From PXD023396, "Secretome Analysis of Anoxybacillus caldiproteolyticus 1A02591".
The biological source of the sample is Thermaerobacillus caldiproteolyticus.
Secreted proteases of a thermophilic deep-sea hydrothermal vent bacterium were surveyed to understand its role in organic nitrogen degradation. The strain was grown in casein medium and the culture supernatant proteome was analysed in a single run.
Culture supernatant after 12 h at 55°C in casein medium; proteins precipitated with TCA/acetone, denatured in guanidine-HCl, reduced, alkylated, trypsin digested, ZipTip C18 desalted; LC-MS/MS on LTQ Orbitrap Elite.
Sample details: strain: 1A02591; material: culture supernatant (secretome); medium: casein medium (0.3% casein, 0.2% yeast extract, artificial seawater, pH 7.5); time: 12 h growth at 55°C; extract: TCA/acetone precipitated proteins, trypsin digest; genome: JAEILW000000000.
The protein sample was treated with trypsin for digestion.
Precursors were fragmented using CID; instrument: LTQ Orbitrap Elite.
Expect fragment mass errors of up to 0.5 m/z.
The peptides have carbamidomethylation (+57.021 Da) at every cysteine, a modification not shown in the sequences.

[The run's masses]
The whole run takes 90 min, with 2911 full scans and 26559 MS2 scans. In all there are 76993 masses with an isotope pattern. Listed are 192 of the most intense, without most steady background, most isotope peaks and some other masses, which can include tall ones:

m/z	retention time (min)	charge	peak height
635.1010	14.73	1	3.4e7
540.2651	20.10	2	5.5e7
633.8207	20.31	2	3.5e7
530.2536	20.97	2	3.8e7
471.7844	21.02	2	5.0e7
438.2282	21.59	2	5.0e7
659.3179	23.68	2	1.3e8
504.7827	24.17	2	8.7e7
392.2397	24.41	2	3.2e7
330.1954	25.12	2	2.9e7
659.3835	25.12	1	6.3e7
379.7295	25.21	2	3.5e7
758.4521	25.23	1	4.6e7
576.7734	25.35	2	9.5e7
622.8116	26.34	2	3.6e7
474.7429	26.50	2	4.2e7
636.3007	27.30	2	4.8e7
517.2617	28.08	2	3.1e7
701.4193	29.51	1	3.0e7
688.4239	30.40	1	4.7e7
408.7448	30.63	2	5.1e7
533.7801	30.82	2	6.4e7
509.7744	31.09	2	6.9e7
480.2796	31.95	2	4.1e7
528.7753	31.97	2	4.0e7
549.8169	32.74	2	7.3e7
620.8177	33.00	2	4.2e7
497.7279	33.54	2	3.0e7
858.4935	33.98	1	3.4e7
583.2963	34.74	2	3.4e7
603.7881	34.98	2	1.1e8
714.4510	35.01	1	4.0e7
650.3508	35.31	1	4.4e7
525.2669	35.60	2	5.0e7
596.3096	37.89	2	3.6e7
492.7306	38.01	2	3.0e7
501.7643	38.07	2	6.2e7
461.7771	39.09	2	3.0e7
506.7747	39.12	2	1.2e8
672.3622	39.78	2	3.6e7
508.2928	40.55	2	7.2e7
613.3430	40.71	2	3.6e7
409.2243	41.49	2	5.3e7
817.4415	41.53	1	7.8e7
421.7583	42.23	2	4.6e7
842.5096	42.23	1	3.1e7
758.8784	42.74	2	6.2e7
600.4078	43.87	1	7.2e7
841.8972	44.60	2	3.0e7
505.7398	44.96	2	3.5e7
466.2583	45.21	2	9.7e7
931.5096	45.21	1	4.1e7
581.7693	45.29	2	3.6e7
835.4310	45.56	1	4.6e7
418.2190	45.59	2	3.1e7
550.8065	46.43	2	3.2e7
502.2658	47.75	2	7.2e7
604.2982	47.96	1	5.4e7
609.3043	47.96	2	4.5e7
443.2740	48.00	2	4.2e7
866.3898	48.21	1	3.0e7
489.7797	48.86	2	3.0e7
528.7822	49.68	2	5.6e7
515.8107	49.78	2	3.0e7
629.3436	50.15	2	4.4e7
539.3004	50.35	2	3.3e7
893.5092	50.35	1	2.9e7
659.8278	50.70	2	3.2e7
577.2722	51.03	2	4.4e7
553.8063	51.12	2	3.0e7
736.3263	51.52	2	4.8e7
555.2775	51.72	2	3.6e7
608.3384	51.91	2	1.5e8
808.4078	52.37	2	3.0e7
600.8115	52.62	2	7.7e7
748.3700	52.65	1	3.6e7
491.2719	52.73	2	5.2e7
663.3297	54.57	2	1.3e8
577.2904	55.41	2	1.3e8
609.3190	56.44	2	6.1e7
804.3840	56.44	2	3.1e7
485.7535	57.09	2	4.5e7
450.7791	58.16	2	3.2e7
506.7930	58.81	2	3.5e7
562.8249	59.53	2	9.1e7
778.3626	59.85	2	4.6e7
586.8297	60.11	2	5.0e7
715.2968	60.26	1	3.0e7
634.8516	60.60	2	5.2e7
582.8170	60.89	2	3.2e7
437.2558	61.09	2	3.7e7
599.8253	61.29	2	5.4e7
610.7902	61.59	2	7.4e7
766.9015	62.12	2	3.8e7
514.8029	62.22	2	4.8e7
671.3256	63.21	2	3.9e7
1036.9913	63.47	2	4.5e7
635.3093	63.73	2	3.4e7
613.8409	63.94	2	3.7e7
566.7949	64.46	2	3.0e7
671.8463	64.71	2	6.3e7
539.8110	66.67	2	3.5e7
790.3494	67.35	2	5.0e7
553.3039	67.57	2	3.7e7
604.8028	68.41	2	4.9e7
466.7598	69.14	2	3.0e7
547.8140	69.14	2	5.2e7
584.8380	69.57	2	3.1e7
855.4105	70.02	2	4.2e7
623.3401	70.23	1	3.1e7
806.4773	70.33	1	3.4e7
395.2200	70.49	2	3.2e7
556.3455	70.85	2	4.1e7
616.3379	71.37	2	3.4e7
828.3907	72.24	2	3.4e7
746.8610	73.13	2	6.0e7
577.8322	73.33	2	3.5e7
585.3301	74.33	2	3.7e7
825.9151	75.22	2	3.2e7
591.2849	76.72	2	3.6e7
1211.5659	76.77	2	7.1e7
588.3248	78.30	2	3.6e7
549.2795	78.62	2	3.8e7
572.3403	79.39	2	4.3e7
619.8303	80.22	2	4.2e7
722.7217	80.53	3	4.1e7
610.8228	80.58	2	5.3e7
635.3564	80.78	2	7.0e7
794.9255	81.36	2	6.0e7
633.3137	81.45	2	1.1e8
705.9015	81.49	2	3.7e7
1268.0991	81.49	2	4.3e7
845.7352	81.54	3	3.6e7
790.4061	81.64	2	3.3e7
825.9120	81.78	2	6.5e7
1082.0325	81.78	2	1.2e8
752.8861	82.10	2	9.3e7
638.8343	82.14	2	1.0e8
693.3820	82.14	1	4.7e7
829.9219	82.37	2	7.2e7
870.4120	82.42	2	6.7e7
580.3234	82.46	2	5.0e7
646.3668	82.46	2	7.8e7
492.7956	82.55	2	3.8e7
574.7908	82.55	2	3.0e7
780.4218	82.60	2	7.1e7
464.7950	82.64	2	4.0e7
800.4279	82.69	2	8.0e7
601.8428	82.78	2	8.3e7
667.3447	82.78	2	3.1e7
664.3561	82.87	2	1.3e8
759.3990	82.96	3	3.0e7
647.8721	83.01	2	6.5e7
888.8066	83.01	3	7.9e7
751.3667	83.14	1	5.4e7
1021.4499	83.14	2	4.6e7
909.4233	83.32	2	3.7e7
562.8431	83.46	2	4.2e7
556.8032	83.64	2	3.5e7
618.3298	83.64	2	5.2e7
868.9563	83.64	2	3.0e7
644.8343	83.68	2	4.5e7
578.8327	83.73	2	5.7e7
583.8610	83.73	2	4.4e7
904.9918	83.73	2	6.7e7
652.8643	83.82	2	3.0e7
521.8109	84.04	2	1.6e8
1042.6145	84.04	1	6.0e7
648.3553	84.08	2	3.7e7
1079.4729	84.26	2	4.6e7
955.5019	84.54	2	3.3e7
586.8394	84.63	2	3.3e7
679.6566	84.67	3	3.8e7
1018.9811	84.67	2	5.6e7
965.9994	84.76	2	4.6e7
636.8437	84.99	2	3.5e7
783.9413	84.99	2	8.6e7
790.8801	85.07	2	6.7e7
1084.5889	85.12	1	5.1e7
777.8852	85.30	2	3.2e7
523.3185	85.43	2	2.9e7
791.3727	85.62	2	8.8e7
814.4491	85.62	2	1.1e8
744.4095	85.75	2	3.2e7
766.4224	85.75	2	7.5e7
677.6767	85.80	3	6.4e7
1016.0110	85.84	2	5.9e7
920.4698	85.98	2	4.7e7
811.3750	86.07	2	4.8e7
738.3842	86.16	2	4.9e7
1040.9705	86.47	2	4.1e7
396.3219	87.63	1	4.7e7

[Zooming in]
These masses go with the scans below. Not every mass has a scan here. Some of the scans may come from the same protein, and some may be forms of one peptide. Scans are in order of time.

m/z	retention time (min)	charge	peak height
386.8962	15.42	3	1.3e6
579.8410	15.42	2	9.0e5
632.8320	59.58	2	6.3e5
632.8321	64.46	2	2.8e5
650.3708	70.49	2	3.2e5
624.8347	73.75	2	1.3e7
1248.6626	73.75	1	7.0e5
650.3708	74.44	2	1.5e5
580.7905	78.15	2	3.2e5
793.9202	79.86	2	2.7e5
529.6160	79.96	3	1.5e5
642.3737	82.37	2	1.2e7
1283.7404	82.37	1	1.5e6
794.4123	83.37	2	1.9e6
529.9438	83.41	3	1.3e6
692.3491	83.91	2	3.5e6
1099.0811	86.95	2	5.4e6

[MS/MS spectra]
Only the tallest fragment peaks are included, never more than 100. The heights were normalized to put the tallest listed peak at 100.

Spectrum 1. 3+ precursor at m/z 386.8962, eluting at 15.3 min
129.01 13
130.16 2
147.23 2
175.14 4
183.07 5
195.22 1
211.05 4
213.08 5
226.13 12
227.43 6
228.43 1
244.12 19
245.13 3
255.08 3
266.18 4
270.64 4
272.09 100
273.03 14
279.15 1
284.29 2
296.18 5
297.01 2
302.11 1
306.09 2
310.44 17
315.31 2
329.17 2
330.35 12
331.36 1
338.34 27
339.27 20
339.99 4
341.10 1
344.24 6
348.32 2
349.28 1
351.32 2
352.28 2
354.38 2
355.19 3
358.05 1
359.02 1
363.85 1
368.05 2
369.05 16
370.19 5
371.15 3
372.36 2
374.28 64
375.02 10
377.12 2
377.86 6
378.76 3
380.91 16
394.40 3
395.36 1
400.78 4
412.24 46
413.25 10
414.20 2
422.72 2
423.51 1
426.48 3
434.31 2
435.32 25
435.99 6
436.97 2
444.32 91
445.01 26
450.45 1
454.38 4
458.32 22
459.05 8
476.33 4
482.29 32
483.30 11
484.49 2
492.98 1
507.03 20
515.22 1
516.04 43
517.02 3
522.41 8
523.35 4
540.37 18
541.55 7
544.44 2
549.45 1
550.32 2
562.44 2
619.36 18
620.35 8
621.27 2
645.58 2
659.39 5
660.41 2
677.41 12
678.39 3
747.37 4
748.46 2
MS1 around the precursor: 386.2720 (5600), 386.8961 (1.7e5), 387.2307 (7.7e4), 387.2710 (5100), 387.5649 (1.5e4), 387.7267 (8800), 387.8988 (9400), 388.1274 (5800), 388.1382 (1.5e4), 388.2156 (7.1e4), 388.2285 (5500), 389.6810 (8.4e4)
Annotation:
y2 +PK: 244.12
y4 +PA: 412.24
y5 +K: 540.37
y5²⁺: 270.64
y6 +H: 677.41
y8²⁺ +PI: 444.32
b2 +RD: 272.09
b3 +P: 369.05
b4 +I: 482.29
b5 +H: 619.36
b5²⁺: 310.44
b6 +K: 747.37
b6²⁺: 374.28
b8²⁺ +PA: 458.32
b9²⁺ +P: 507.03
b9³⁺: 338.34
y2-H2O: 226.13
b2-NH3: 255.08
a1 or y1-H2O: 129.01
p-H2O³⁺: 380.91
b3 isotope: 370.19
y4 isotope: 413.25
b4 isotope: 483.30
y5 isotope: 541.55
b5 isotope: 620.35
y6 isotope: 678.39
b6 isotope: 748.46
Best match: RDPIHKPAPK
Posterior probability: 0.99
Source protein: ATP synthase subunit beta (atpD, A0A7V9Z5L1, Thermaerobacillus caldiproteolyticus)

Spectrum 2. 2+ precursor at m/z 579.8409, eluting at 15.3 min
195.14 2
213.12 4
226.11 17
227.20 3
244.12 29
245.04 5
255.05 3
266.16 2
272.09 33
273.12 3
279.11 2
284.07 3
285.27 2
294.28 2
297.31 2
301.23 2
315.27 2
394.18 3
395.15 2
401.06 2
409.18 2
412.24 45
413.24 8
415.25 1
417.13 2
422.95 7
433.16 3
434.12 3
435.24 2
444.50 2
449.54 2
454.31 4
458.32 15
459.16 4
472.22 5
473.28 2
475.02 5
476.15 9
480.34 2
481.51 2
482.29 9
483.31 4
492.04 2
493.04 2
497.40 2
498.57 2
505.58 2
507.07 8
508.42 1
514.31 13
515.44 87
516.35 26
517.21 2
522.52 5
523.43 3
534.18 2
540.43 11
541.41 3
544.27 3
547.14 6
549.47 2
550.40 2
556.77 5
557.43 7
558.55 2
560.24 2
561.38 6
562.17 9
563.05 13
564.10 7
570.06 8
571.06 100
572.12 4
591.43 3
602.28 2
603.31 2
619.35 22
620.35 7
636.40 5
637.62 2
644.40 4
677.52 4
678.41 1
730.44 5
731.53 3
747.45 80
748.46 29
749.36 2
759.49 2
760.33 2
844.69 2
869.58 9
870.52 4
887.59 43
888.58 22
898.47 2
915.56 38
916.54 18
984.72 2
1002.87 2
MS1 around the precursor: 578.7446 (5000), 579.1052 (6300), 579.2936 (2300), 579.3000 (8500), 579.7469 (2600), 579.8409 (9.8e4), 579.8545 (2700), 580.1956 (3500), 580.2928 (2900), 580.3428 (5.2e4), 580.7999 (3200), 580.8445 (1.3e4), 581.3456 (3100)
The same neutral mass as scan 1, at another charge and at about the same time. Shared peaks include scan 1's b4, b5, b6, b8²⁺, b9²⁺, y4, y5 and y6.
Annotation:
y4: 412.24
y5 +K: 540.43
y6 +H: 677.52
y8 +PI: 887.59
b2 +RD: 272.09
b4 +PI: 482.29
b5 +H: 619.35
b6 +K: 747.45
b8 +PA: 915.56
b8²⁺: 458.32
b9²⁺ +P: 507.07
y2-H2O: 226.11
y8-H2O: 869.58
b2-NH3: 255.05
b6-NH3: 730.44
b8-NH3: 898.47
a4: 454.31
a2 or y2: 244.12
p-H2O²⁺: 571.06
y4 isotope: 413.24
b4 isotope: 483.31
y5 isotope: 541.41
b5 isotope: 620.35
y6 isotope: 678.41
b6-NH3 isotope: 731.53
b6 isotope: 748.46
y8 isotope: 888.58
b8 isotope: 916.54
Best match: RDPIHKPAPK
Posterior probability: 0.99
Source protein: ATP synthase subunit beta (atpD, A0A7V9Z5L1, Thermaerobacillus caldiproteolyticus)

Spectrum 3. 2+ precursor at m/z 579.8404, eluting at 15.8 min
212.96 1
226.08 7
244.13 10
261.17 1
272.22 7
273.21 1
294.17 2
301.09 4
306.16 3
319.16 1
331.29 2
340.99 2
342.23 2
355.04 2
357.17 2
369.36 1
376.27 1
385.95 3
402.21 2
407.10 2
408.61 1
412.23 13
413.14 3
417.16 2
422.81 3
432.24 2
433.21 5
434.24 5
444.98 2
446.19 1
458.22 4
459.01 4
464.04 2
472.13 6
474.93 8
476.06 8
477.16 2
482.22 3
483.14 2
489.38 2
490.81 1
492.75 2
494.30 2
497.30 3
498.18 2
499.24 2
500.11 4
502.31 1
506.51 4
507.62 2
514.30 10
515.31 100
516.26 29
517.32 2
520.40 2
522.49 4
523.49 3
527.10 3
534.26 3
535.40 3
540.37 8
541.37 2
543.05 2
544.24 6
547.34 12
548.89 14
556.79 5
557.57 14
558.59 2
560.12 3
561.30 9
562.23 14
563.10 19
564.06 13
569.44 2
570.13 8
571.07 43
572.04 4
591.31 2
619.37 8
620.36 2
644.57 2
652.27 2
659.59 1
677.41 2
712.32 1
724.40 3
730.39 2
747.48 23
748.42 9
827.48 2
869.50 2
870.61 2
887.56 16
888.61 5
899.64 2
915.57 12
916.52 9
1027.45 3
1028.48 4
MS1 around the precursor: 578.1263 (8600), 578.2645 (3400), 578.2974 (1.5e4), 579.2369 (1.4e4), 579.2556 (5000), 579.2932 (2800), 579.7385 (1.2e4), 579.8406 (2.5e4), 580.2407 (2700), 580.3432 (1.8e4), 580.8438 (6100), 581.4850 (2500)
The same neutral mass as scan 1, at another charge. Recurring here: scan 1's b2, b4, b5, b6, y4, y5 and y6.
Annotation:
y4: 412.23
y5 +K: 540.37
y6 +H: 677.41
y8 +PI: 887.56
b2 +RD: 272.22
b4 +PI: 482.22
b5 +H: 619.37
b6 +K: 747.48
b8 +PA: 915.57
y2-H2O: 226.08
b6-NH3: 730.39
b7-NH3: 827.48
a2 or y2: 244.13
p-H2O²⁺: 571.07
y4 isotope: 413.14
y5 isotope: 541.37
b5 isotope: 620.36
b6 isotope: 748.42
y8 isotope: 888.61
b8 isotope: 916.52
Best match: RDPIHKPAPK
Posterior probability: 0.99
Source protein: ATP synthase subunit beta (atpD, A0A7V9Z5L1, Thermaerobacillus caldiproteolyticus)

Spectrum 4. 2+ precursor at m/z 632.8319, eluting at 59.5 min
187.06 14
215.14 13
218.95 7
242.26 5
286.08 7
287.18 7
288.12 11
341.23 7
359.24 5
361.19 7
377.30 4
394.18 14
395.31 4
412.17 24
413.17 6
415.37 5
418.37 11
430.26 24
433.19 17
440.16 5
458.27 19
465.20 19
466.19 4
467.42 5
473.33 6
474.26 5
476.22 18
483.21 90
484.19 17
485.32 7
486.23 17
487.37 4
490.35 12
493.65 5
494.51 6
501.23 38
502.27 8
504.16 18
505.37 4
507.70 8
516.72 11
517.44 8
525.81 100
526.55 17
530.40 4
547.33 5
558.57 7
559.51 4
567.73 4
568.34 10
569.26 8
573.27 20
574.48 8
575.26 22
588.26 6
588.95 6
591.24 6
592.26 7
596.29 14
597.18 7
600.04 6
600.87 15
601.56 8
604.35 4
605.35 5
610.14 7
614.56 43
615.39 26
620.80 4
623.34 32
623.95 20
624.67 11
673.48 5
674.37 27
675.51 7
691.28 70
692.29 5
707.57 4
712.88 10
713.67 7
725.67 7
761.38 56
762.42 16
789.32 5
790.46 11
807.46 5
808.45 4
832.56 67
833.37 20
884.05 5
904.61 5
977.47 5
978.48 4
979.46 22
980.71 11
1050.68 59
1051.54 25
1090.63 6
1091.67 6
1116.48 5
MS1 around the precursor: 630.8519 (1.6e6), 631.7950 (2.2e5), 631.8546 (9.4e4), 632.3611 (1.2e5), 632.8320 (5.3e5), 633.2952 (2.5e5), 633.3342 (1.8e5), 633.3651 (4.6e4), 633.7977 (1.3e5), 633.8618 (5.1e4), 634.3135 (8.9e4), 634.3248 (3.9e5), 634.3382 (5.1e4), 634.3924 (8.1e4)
Annotation:
y2 +IR: 288.12
y4 +GL: 458.27
y6 +TD: 674.37
y7 +S: 761.38
y8 +A: 832.56
y9 +M(+15.99): 979.46
y9²⁺: 490.35
y10 +A: 1050.68
y10²⁺: 525.81
b2 +TI: 215.14
b3 +A: 286.08
b4 +M(+15.99): 433.19
b5 +A: 504.16
b6 +S: 591.24
b8 +TD: 807.46
b10 +GL: 977.47
b11 +I: 1090.63
b5-H2O: 486.23
b8-H2O: 789.32
a2: 187.06
a5: 476.22
y5 or b6-H2O: 573.27
p-H2O²⁺: 623.34
b5-H2O isotope: 487.37
y6 isotope: 675.51
y7 isotope: 762.42
y8 isotope: 833.37
b10 isotope: 978.48
y10 isotope: 1051.54
Best match: TIAM(+15.99)ASTDGLIR
Posterior probability: 0.99
Source protein: ATP synthase subunit beta (atpD, A0A7V9Z5L1, Thermaerobacillus caldiproteolyticus)

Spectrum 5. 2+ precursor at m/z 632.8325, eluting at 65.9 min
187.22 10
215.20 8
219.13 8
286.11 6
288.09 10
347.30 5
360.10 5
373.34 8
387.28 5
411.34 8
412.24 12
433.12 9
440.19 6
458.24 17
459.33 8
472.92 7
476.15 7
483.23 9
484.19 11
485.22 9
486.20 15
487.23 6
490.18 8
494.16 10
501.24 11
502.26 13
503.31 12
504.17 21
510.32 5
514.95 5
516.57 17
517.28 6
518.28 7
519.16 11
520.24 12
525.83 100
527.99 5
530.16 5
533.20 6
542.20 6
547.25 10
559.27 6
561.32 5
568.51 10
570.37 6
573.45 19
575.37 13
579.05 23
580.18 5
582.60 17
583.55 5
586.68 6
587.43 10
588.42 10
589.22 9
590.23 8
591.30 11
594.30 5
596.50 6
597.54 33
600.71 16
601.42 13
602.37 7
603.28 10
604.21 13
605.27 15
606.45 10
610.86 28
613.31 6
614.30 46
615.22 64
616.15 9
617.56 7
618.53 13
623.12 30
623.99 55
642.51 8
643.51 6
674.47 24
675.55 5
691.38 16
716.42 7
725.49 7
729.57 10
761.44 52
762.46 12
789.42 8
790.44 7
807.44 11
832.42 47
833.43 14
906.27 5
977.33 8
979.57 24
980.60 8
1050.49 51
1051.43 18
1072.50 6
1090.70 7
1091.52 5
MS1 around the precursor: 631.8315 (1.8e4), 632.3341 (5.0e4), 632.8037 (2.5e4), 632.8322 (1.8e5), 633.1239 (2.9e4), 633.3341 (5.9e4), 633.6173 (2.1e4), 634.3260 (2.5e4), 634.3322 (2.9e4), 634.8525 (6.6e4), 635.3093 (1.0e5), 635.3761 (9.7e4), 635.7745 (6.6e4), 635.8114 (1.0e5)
Same precursor as scan 4, but 6 min later. Recurring here: that scan's y2, y4, y6, y7, y8, y9, y10 and y10²⁺.
Annotation:
y2 +IR: 288.09
y4 +GL: 458.24
y6 +TD: 674.47
y7 +S: 761.44
y8 +A: 832.42
y9 +M(+15.99): 979.57
y10 +A: 1050.49
y10²⁺: 525.83
y11²⁺ +I: 582.60
b2 +TI: 215.20
b3 +A: 286.11
b4 +M(+15.99): 433.12
b5 +A: 504.17
b6 +S: 591.30
b8 +TD: 807.44
b10 +GL: 977.33
b11 +I: 1090.70
b5-H2O: 486.20
b8-H2O: 789.42
b11-H2O: 1072.50
a2: 187.22
a5: 476.15
p-H2O²⁺: 623.99
b5-H2O isotope: 487.23
y6 isotope: 675.55
y7 isotope: 762.46
y8 isotope: 833.43
y9 isotope: 980.60
y10 isotope: 1051.43
b11 isotope: 1091.52
Best match: TIAM(+15.99)ASTDGLIR
Posterior probability: 0.99
Source protein: ATP synthase subunit beta (atpD, A0A7V9Z5L1, Thermaerobacillus caldiproteolyticus)

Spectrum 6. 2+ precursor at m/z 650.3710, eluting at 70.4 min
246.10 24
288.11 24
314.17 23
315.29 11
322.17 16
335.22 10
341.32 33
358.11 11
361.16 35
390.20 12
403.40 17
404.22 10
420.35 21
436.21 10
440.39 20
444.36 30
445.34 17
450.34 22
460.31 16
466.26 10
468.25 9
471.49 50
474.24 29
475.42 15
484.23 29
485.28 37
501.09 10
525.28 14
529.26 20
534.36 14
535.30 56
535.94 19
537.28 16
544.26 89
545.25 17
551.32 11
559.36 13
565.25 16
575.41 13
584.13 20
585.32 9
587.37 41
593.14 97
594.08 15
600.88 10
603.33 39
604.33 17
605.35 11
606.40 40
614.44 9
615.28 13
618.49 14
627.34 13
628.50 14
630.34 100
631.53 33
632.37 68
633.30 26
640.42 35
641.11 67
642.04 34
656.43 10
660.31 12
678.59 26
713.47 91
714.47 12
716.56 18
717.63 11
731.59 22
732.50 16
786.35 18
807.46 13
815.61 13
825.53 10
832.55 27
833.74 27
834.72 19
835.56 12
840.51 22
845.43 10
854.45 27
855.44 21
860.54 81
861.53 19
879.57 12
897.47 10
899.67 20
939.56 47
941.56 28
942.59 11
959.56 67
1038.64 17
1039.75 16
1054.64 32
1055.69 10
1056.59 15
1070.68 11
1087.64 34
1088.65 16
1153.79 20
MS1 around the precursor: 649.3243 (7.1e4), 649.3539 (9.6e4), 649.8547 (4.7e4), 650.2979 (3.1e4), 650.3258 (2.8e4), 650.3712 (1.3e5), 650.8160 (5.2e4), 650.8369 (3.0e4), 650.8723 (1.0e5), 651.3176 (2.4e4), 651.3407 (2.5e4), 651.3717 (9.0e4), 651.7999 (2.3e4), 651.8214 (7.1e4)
Annotation:
y2 +VK: 246.10
y3 +D: 361.16
y4 +V: 460.31
y5 +V: 559.36
y6 +P: 656.43
y7 +G: 713.47
y8 +M(+15.99): 860.54
y9 +V: 959.56
y10 +Q: 1087.64
y10²⁺: 544.26
y11²⁺ +I: 600.88
b3 +VIQ: 341.32
b4 +V: 440.39
b5 +M(+15.99): 587.37
b8 +GPV: 840.51
b9 +V: 939.56
b10 +D: 1054.64
y9-H2O: 941.56
b6-NH3: 627.34
p-H2O²⁺: 641.11
y7 isotope: 714.47
y8 isotope: 861.53
b10 isotope: 1055.69
y10 isotope: 1088.65
Best match: VIQVM(+15.99)GPVVDVK
Posterior probability: 0.99
Source protein: ATP synthase subunit beta (atpD, A0A7V9Z5L1, Thermaerobacillus caldiproteolyticus)

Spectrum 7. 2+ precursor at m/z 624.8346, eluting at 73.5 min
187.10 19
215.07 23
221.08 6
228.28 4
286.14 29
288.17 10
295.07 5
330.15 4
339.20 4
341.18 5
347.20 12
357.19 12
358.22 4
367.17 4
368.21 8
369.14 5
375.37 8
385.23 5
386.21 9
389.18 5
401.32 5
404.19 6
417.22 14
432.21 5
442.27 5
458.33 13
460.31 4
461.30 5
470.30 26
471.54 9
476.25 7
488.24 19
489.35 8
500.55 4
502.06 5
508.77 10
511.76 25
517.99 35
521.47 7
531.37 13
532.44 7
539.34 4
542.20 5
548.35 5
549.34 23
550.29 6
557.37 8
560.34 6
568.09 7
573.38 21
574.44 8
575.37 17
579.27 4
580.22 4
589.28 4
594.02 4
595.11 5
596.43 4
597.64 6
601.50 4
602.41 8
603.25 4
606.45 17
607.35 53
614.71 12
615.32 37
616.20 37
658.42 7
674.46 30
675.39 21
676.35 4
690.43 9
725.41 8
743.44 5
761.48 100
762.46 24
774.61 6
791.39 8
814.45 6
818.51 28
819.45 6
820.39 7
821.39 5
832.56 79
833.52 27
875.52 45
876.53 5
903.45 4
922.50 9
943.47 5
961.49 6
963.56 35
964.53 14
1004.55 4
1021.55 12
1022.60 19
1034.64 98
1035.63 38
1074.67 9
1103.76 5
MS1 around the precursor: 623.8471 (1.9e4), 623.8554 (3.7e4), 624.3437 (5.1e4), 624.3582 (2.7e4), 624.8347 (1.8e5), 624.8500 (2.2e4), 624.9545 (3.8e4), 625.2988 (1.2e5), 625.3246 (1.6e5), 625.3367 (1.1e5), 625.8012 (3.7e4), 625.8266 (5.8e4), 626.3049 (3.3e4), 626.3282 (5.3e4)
Relative to scan 4, this peptide measures about 15.99 Da lighter. Shared peaks include that scan's b2, b3, y2, y4, y6, y7 and y8. Shifted by that mass: scan 4's b4 to 417.22, b5 to 488.24, b6 to 575.37, b8 to 791.39, b10 to 961.49.
Annotation:
y2 +IR: 288.17
y3 +L: 401.32
y4 +G: 458.33
y5 +D: 573.38
y6 +T: 674.46
y7 +S: 761.48
y8 +A: 832.56
y9 +M: 963.56
y10 +A: 1034.64
y10²⁺: 517.99
b2 +TI: 215.07
b3 +A: 286.14
b4 +M: 417.22
b5 +A: 488.24
b6 +S: 575.37
b8 +TD: 791.39
b10 +GL: 961.49
b11 +I: 1074.67
y7-H2O: 743.44
y8-H2O: 814.45
b5-H2O: 470.30
b6-H2O: 557.37
b7-H2O: 658.42
b10-H2O: 943.47
a2: 187.10
a4: 389.18
a5: 460.31
b5 isotope: 489.35
y7 isotope: 762.46
y8 isotope: 833.52
y9 isotope: 964.53
y10 isotope: 1035.63
Best match: TIAMASTDGLIR
Posterior probability: 0.99
Source protein: ATP synthase subunit beta (atpD, A0A7V9Z5L1, Thermaerobacillus caldiproteolyticus)

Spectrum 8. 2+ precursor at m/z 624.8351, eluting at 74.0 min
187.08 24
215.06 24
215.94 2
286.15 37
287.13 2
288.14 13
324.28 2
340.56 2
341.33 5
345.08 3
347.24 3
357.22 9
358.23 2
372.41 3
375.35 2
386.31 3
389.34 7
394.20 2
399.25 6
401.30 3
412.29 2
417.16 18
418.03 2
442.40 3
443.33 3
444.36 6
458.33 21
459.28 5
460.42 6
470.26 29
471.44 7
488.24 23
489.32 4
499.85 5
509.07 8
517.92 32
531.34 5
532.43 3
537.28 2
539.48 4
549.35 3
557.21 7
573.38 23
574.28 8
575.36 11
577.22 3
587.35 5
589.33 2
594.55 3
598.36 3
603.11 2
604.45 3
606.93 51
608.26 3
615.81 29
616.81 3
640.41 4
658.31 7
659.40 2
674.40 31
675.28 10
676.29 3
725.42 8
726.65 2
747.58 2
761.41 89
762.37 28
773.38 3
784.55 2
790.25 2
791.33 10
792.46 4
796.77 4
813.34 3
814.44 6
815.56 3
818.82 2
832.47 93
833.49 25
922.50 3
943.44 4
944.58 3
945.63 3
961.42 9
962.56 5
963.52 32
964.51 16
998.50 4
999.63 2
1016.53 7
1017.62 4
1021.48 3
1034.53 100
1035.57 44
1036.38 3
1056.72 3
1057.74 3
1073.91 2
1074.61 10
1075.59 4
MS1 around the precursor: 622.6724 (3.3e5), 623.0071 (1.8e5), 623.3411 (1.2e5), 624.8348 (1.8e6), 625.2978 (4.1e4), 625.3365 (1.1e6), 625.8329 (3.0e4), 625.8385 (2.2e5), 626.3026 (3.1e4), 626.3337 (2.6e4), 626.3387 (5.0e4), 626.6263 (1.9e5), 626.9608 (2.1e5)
The same precursor as scan 7. Shared peaks include that scan's y4, y5, y6, y7, y8, y9, y10 and y10²⁺.
Annotation:
y2 +IR: 288.14
y3 +L: 401.30
y4 +G: 458.33
y5 +D: 573.38
y6 +T: 674.40
y7 +S: 761.41
y8 +A: 832.47
y9 +M: 963.52
y10 +A: 1034.53
y10²⁺: 517.92
b2 +TI: 215.06
b3 +A: 286.15
b4 +M: 417.16
b5 +A: 488.24
b6 +S: 575.36
b8 +TD: 791.33
b10 +GL: 961.42
b11 +I: 1074.61
y8-H2O: 814.44
y10-H2O: 1016.53
b4-H2O: 399.25
b5-H2O: 470.26
b6-H2O: 557.21
b7-H2O: 658.31
b8-H2O: 773.38
b10-H2O: 943.44
a2: 187.08
p-H2O²⁺: 615.81
b4 isotope: 418.03
y4 isotope: 459.28
b5-H2O isotope: 471.44
b5 isotope: 489.32
b7-H2O isotope: 659.40
y6 isotope: 675.28
y7 isotope: 762.37
b8 isotope: 792.46
y8-H2O isotope: 815.56
y8 isotope: 833.49
b10-H2O isotope: 944.58
b10 isotope: 962.56
y9 isotope: 964.51
y10-H2O isotope: 1017.62
y10 isotope: 1035.57
b11 isotope: 1075.59
Best match: TIAMASTDGLIR
Posterior probability: 0.99
Source protein: ATP synthase subunit beta (atpD, A0A7V9Z5L1, Thermaerobacillus caldiproteolyticus)

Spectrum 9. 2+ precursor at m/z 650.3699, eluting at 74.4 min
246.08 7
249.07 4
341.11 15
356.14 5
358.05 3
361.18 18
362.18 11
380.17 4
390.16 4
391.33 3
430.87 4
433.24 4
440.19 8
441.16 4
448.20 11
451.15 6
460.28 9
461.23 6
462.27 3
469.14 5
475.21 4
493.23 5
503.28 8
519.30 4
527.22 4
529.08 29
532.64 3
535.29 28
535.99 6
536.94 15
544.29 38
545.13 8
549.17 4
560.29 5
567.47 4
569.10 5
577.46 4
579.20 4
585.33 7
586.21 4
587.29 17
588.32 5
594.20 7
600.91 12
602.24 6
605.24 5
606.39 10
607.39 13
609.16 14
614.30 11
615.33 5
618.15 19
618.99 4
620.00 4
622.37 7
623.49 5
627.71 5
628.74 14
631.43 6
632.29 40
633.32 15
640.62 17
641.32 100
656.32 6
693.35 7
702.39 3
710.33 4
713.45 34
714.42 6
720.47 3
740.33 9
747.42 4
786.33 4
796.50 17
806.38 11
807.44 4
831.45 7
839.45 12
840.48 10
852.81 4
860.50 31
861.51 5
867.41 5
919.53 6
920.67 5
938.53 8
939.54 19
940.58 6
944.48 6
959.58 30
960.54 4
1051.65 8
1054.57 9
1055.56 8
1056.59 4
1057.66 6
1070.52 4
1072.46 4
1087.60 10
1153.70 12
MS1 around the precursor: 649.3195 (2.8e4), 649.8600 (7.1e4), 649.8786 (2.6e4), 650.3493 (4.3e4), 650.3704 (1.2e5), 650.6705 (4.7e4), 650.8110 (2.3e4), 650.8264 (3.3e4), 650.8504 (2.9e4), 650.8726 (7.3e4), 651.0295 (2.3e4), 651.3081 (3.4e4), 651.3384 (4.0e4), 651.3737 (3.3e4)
Same precursor as scan 6, but 4 min later. Shared peaks include scan 6's y3, y4, y7, y8, y9, y10, y10²⁺ and y11²⁺.
Annotation:
y3 +DVK: 361.18
y4 +V: 460.28
y7 +GPV: 713.45
y8 +M(+15.99): 860.50
y9 +V: 959.58
y10 +Q: 1087.60
y10²⁺: 544.29
y11²⁺ +I: 600.91
b3 +VIQ: 341.11
b5 +VM(+15.99): 587.29
b8 +GPV: 840.48
b9 +V: 939.54
b10 +D: 1054.57
b11 +V: 1153.70
p-H2O²⁺: 641.32
b5 isotope: 588.32
y7 isotope: 714.42
y8 isotope: 861.51
b9 isotope: 940.58
y9 isotope: 960.54
Best match: VIQVM(+15.99)GPVVDVK
Posterior probability: 0.99
Source protein: ATP synthase subunit beta (atpD, A0A7V9Z5L1, Thermaerobacillus caldiproteolyticus)

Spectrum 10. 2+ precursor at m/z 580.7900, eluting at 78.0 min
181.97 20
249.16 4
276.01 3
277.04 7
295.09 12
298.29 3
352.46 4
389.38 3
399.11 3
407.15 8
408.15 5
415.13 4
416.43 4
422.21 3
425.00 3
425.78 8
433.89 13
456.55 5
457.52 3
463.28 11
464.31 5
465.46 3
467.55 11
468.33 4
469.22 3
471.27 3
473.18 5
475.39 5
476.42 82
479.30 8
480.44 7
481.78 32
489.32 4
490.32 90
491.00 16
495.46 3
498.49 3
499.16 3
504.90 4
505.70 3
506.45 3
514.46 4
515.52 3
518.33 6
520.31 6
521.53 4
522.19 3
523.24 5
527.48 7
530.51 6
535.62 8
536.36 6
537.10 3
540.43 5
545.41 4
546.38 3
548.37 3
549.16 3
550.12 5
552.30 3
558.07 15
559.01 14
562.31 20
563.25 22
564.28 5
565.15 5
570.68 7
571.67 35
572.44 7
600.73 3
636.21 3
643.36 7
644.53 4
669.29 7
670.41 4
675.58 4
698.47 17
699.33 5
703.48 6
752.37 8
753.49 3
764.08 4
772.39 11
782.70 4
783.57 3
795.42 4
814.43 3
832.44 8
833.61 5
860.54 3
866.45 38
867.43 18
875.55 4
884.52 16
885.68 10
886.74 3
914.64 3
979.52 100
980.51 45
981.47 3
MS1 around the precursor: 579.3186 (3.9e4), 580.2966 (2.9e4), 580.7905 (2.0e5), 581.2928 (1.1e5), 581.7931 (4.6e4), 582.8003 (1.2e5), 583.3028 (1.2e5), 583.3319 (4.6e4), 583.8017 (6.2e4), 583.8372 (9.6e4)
Annotation:
y1 +Y: 181.97
y2 +I: 295.09
y4 +PA: 463.28
y8: 884.52
b6: 698.47
b7 +P: 795.42
b8 +A: 866.45
b8²⁺: 433.89
b9 +I: 979.52
b9²⁺: 490.32
a2: 249.16
p-H2O²⁺: 571.67
b6 isotope: 699.33
y8 isotope: 885.68
b9 isotope: 980.51
Best match: FENGHLPAIY
Posterior probability: 0.95
Source protein: ATP synthase subunit beta (atpD, A0A7V9Z5L1, Thermaerobacillus caldiproteolyticus)

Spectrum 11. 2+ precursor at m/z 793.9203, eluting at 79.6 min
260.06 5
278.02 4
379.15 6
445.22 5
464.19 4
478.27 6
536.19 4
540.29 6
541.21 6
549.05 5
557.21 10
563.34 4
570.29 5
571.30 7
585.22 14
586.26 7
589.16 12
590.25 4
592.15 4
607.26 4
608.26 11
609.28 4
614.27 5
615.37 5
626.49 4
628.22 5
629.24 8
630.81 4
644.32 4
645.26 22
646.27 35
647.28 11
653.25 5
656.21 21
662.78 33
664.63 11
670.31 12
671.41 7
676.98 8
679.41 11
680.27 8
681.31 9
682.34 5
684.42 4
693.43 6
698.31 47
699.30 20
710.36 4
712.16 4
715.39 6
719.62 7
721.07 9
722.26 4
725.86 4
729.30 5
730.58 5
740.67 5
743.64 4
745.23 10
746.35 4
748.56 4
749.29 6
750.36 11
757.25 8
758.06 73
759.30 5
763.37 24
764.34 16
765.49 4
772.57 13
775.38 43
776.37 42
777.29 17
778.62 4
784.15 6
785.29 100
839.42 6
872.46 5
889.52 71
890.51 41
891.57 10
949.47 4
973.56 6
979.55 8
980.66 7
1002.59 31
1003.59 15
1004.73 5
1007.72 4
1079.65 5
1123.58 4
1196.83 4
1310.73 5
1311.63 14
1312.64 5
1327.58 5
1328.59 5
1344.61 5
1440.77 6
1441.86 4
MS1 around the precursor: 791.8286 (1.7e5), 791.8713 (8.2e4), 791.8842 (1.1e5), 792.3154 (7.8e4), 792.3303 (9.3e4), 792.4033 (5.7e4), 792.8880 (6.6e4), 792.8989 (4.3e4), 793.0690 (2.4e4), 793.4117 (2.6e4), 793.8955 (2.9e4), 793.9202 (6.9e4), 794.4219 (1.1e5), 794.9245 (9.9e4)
Against scan 10, the neutral mass is about 426.26 Da heavier. Recurring here: that scan's b6 and b9. Shifted by that mass: that scan's y1 to 608.26 (y5 here), y4 to 889.52 (y8 here), y8 to 1310.73 (y12 here).
Annotation:
y4: 445.22
y5 +Y: 608.26
y8 +PAI: 889.52
y9 +L: 1002.59
y10²⁺ +H: 570.29
y12 +NG: 1310.73
b5: 585.22
b6 +L: 698.31
b9 +PAI: 979.55
b12 +YNA: 1327.58
b13 +L: 1440.77
y7-NH3: 775.38
y8-NH3: 872.46
b6-NH3: 681.31
a5: 557.21
a6: 670.31
p-H2O²⁺: 785.29
b5 isotope: 586.26
y5 isotope: 609.28
b6 isotope: 699.30
y8 isotope: 890.51
y9 isotope: 1003.59
b13 isotope: 1441.86
Best match: FENGHLPAIYNALK
Posterior probability: 0.99
Source protein: ATP synthase subunit beta (atpD, A0A7V9Z5L1, Thermaerobacillus caldiproteolyticus)

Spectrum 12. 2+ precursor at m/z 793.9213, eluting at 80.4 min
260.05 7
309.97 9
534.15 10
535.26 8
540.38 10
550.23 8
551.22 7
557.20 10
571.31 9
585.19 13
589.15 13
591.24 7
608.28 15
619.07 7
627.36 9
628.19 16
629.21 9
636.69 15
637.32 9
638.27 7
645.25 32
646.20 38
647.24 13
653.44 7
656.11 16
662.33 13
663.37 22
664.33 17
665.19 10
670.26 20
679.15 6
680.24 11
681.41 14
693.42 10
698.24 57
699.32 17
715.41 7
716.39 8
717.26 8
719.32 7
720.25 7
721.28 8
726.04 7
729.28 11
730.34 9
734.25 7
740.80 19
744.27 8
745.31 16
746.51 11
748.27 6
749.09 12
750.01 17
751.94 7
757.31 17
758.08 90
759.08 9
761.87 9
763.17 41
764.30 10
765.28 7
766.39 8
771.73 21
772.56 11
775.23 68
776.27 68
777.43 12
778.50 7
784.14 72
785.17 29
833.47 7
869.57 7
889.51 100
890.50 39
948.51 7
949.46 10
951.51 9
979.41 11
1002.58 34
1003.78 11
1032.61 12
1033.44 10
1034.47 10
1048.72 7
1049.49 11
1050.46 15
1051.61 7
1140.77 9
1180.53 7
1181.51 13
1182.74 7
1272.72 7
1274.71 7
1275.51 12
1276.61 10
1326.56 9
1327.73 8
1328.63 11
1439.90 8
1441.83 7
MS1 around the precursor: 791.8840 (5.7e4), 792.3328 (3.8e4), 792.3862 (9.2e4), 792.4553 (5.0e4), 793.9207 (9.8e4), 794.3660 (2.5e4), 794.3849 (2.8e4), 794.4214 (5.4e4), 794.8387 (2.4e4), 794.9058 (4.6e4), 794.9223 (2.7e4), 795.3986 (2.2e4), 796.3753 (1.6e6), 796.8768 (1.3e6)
The same precursor as scan 11. Shared peaks include that scan's b5, b6, b9, y5, y8 and y9.
Annotation:
y5: 608.28
y6 +I: 721.28
y8 +PA: 889.51
y9 +L: 1002.58
y12²⁺ +NGH: 656.11
y13 +E: 1439.90
b5: 585.19
b6 +L: 698.24
b9 +PAI: 979.41
y5-NH3: 591.24
b6-H2O: 680.24
b6-NH3: 681.41
a5: 557.20
a6: 670.26
b6 isotope: 699.32
y8 isotope: 890.50
Best match: FENGHLPAIYNALK
Posterior probability: 0.99
Source protein: ATP synthase subunit beta (atpD, A0A7V9Z5L1, Thermaerobacillus caldiproteolyticus)

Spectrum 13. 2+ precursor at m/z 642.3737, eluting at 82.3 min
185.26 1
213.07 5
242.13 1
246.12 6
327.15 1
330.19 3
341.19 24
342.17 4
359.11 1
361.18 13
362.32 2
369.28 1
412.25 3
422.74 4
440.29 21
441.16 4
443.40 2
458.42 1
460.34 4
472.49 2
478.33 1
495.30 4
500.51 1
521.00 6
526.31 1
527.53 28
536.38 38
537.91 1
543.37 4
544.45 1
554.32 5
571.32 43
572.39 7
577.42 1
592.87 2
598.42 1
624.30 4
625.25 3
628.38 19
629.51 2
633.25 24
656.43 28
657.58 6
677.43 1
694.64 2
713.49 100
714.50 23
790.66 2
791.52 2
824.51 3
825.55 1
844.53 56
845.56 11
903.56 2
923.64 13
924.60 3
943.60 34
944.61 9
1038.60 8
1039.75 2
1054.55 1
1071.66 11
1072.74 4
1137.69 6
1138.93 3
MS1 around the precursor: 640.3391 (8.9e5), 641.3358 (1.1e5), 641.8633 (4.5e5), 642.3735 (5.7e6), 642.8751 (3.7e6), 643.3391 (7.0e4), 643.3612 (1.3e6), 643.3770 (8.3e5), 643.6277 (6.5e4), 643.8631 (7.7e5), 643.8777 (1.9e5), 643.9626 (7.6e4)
Compared with scan 9, this peptide measures about 15.99 Da lighter. Shared peaks include scan 9's b3, y3, y4 and y7. Shifted by that mass: scan 9's b5 to 571.32, b8 to 824.51, b9 to 923.64, b10 to 1038.60, b11 to 1137.69.
Annotation:
y2 +VK: 246.12
y3 +D: 361.18
y4 +V: 460.34
y6 +PV: 656.43
y7 +G: 713.49
y8 +M: 844.53
y8²⁺: 422.74
y9 +V: 943.60
y10 +Q: 1071.66
y10²⁺: 536.38
y11²⁺ +I: 592.87
b2 +VI: 213.07
b3 +Q: 341.19
b4 +V: 440.29
b5 +M: 571.32
b6 +G: 628.38
b8 +PV: 824.51
b9 +V: 923.64
b10 +D: 1038.60
b11 +V: 1137.69
y4-NH3: 443.40
y10-H2O²⁺: 527.53
b5-NH3: 554.32
a4: 412.25
a5: 543.37
p-H2O²⁺: 633.25
y3 isotope: 362.32
b4 isotope: 441.16
b5 isotope: 572.39
b6 isotope: 629.51
y6 isotope: 657.58
y7 isotope: 714.50
b8 isotope: 825.55
y8 isotope: 845.56
b9 isotope: 924.60
y9 isotope: 944.61
b10 isotope: 1039.75
y10 isotope: 1072.74
Best match: VIQVMGPVVDVK
Posterior probability: 0.99
Source protein: ATP synthase subunit beta (atpD, A0A7V9Z5L1, Thermaerobacillus caldiproteolyticus)

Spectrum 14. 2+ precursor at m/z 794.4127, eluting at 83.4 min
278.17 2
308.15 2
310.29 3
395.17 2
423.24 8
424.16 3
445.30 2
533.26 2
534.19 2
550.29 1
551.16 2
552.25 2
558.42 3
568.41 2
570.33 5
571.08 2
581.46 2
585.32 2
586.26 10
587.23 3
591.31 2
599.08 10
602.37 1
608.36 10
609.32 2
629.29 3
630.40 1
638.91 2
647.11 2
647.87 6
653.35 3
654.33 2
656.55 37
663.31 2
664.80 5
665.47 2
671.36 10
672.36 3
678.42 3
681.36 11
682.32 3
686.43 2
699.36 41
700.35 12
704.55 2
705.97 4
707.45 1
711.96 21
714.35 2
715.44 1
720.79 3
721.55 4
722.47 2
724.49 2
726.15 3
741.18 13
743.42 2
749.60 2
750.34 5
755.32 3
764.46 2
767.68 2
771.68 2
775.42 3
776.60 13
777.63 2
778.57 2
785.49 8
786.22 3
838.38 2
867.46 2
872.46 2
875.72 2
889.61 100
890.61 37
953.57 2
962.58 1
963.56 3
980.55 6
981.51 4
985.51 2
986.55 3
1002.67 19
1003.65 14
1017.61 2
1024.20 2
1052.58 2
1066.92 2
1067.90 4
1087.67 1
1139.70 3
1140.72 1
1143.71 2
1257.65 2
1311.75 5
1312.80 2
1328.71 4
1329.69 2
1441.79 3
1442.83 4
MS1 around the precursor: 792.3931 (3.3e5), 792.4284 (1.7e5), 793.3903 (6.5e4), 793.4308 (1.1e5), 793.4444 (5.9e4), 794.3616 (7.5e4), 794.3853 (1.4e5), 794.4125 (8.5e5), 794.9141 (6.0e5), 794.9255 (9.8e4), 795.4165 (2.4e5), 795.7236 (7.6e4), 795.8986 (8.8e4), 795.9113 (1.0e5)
Relative to scan 12, the neutral mass is about 0.98 Da heavier. Shared peaks include scan 12's y5, y6, y8, y9 and y12²⁺.
Annotation:
y4: 445.30
y5 +Y: 608.36
y6 +I: 721.55
y8 +PA: 889.61
y9 +L: 1002.67
y10 +H: 1139.70
y11²⁺ +G: 599.08
y12 +N(+0.98): 1311.75
y12²⁺: 656.55
b5: 586.26
b6 +L: 699.36
b8 +PA: 867.46
b9 +I: 980.55
b10 +Y: 1143.71
b11 +N: 1257.65
b12 +A: 1328.71
b13 +L: 1441.79
y5-NH3: 591.31
y7-NH3: 775.42
y8-NH3: 872.46
y13-H2O²⁺: 711.96
b6-H2O: 681.36
b9-NH3: 963.56
a6: 671.36
p-H2O²⁺: 785.49
b5 isotope: 587.23
y5 isotope: 609.32
b6 isotope: 700.35
y6 isotope: 722.47
y8 isotope: 890.61
b9 isotope: 981.51
y9 isotope: 1003.65
y10 isotope: 1140.72
y12 isotope: 1312.80
b12 isotope: 1329.69
Best match: FEN(+0.98)GHLPAIYNALK
Posterior probability: 0.95
Source protein: ATP synthase subunit beta (atpD, A0A7V9Z5L1, Thermaerobacillus caldiproteolyticus)

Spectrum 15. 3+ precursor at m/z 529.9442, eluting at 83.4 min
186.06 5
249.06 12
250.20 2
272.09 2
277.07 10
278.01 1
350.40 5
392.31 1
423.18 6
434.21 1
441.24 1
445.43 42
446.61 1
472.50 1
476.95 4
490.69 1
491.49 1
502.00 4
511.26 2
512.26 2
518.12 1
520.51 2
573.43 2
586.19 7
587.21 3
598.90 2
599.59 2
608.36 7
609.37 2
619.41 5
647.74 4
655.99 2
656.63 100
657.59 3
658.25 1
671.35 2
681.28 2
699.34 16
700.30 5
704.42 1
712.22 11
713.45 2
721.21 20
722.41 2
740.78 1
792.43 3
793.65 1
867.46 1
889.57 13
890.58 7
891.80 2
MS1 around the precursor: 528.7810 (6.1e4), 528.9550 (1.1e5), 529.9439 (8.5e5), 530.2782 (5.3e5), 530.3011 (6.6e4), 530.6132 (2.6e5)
Same neutral mass as scan 14, in a different charge state and at about the same time. Shared peaks include that scan's b5, b6, y5, y8 and y12²⁺.
Annotation:
y5: 608.36
y7 +AI: 792.43
y8 +P: 889.57
y8²⁺: 445.43
y9²⁺ +L: 502.00
y12²⁺ +N(+0.98)GH: 656.63
b2 +FE: 277.07
b5 +N(+0.98)GH: 586.19
b6 +L: 699.34
b6²⁺: 350.40
b12-H2O²⁺: 655.99
a2: 249.06
y13²⁺ or b13²⁺: 721.21
b5 isotope: 587.21
y5 isotope: 609.37
b6 isotope: 700.30
y8 isotope: 890.58
Best match: FEN(+0.98)GHLPAIYNALK
Posterior probability: 0.98
Source protein: ATP synthase subunit beta (atpD, A0A7V9Z5L1, Thermaerobacillus caldiproteolyticus)

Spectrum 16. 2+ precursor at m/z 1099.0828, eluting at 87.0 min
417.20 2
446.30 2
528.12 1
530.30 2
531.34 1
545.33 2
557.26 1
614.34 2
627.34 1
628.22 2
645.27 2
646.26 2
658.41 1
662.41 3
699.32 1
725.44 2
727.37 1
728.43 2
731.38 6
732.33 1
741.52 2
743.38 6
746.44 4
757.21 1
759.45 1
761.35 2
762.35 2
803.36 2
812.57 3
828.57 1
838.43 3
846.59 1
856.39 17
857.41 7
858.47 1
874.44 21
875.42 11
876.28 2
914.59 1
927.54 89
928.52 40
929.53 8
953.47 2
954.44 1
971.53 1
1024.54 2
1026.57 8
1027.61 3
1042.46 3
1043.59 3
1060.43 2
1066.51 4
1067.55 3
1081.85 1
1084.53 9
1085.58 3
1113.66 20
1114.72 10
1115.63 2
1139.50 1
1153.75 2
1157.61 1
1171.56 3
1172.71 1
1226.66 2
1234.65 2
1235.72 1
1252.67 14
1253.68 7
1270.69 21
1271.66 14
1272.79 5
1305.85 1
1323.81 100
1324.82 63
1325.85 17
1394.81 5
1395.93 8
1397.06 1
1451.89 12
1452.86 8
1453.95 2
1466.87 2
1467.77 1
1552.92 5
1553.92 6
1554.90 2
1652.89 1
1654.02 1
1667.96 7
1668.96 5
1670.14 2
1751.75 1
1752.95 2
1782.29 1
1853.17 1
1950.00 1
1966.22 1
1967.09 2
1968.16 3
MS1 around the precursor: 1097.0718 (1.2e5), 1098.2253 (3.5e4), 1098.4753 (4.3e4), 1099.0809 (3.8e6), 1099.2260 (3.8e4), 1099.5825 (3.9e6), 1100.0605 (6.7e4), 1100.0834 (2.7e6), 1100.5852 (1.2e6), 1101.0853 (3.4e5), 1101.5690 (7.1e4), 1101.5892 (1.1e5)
Annotation:
y4: 446.30
y5 +V: 545.33
y7 +GE: 731.38
y9 +PV: 927.54
y10 +V: 1026.57
y11 +S: 1113.66
y13 +PI: 1323.81
y13²⁺: 662.41
y14 +A: 1394.81
y15 +G: 1451.89
y16 +T: 1552.92
y17 +D: 1667.96
b7: 746.44
b8 +G: 803.36
b9 +A: 874.44
b11 +PI: 1084.53
b12 +S: 1171.56
b13 +V: 1270.69
b15 +PV: 1466.87
b17 +GE: 1652.89
y8-H2O: 812.57
b7-H2O: 728.43
b9-H2O: 856.39
b10-H2O: 953.47
b11-H2O: 1066.51
b13-H2O: 1252.67
y7 isotope: 732.33
b9 isotope: 875.42
y9 isotope: 928.52
b10-H2O isotope: 954.44
y10 isotope: 1027.61
b11 isotope: 1085.58
y11 isotope: 1114.72
b12 isotope: 1172.71
b13 isotope: 1271.66
y13 isotope: 1324.82
y15 isotope: 1452.86
b15 isotope: 1467.77
y16 isotope: 1553.92
b17 isotope: 1654.02
y17 isotope: 1668.96
Best match: GMEVIDTGAPISVPVGEVTLGR
Posterior probability: 0.99
Source protein: ATP synthase subunit beta (atpD, A0A7V9Z5L1, Thermaerobacillus caldiproteolyticus)

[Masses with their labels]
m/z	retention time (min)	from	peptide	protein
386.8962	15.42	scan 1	RDPIHKPAPK	atpD
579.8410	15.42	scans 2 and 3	RDPIHKPAPK	atpD
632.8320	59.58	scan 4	TIAM(+15.99)ASTDGLIR	atpD
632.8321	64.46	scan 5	TIAM(+15.99)ASTDGLIR	atpD
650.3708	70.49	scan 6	VIQVM(+15.99)GPVVDVK	atpD
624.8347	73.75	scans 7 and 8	TIAMASTDGLIR	atpD
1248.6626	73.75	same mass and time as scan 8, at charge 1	TIAMASTDGLIR	atpD
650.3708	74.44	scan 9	VIQVM(+15.99)GPVVDVK	atpD
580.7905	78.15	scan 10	FENGHLPAIY	atpD
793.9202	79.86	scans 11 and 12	FENGHLPAIYNALK	atpD
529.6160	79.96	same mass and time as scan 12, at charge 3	FENGHLPAIYNALK	atpD
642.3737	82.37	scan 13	VIQVMGPVVDVK	atpD
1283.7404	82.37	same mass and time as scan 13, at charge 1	VIQVMGPVVDVK	atpD
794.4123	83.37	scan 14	FEN(+0.98)GHLPAIYNALK	atpD
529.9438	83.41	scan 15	FEN(+0.98)GHLPAIYNALK	atpD
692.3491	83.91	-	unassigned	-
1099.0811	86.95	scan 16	GMEVIDTGAPISVPVGEVTLGR	atpD

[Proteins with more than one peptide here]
- Scans 1, 2, 3, 4, 5, 6, 7, 8, 9, 10, 11, 12, 13, 14, 15 and 16: 6 peptides of ATP synthase subunit beta (atpD, A0A7V9Z5L1, Thermaerobacillus caldiproteolyticus). These scans cover residues 6-31, 61-94 and 115-124 of its 473 residues.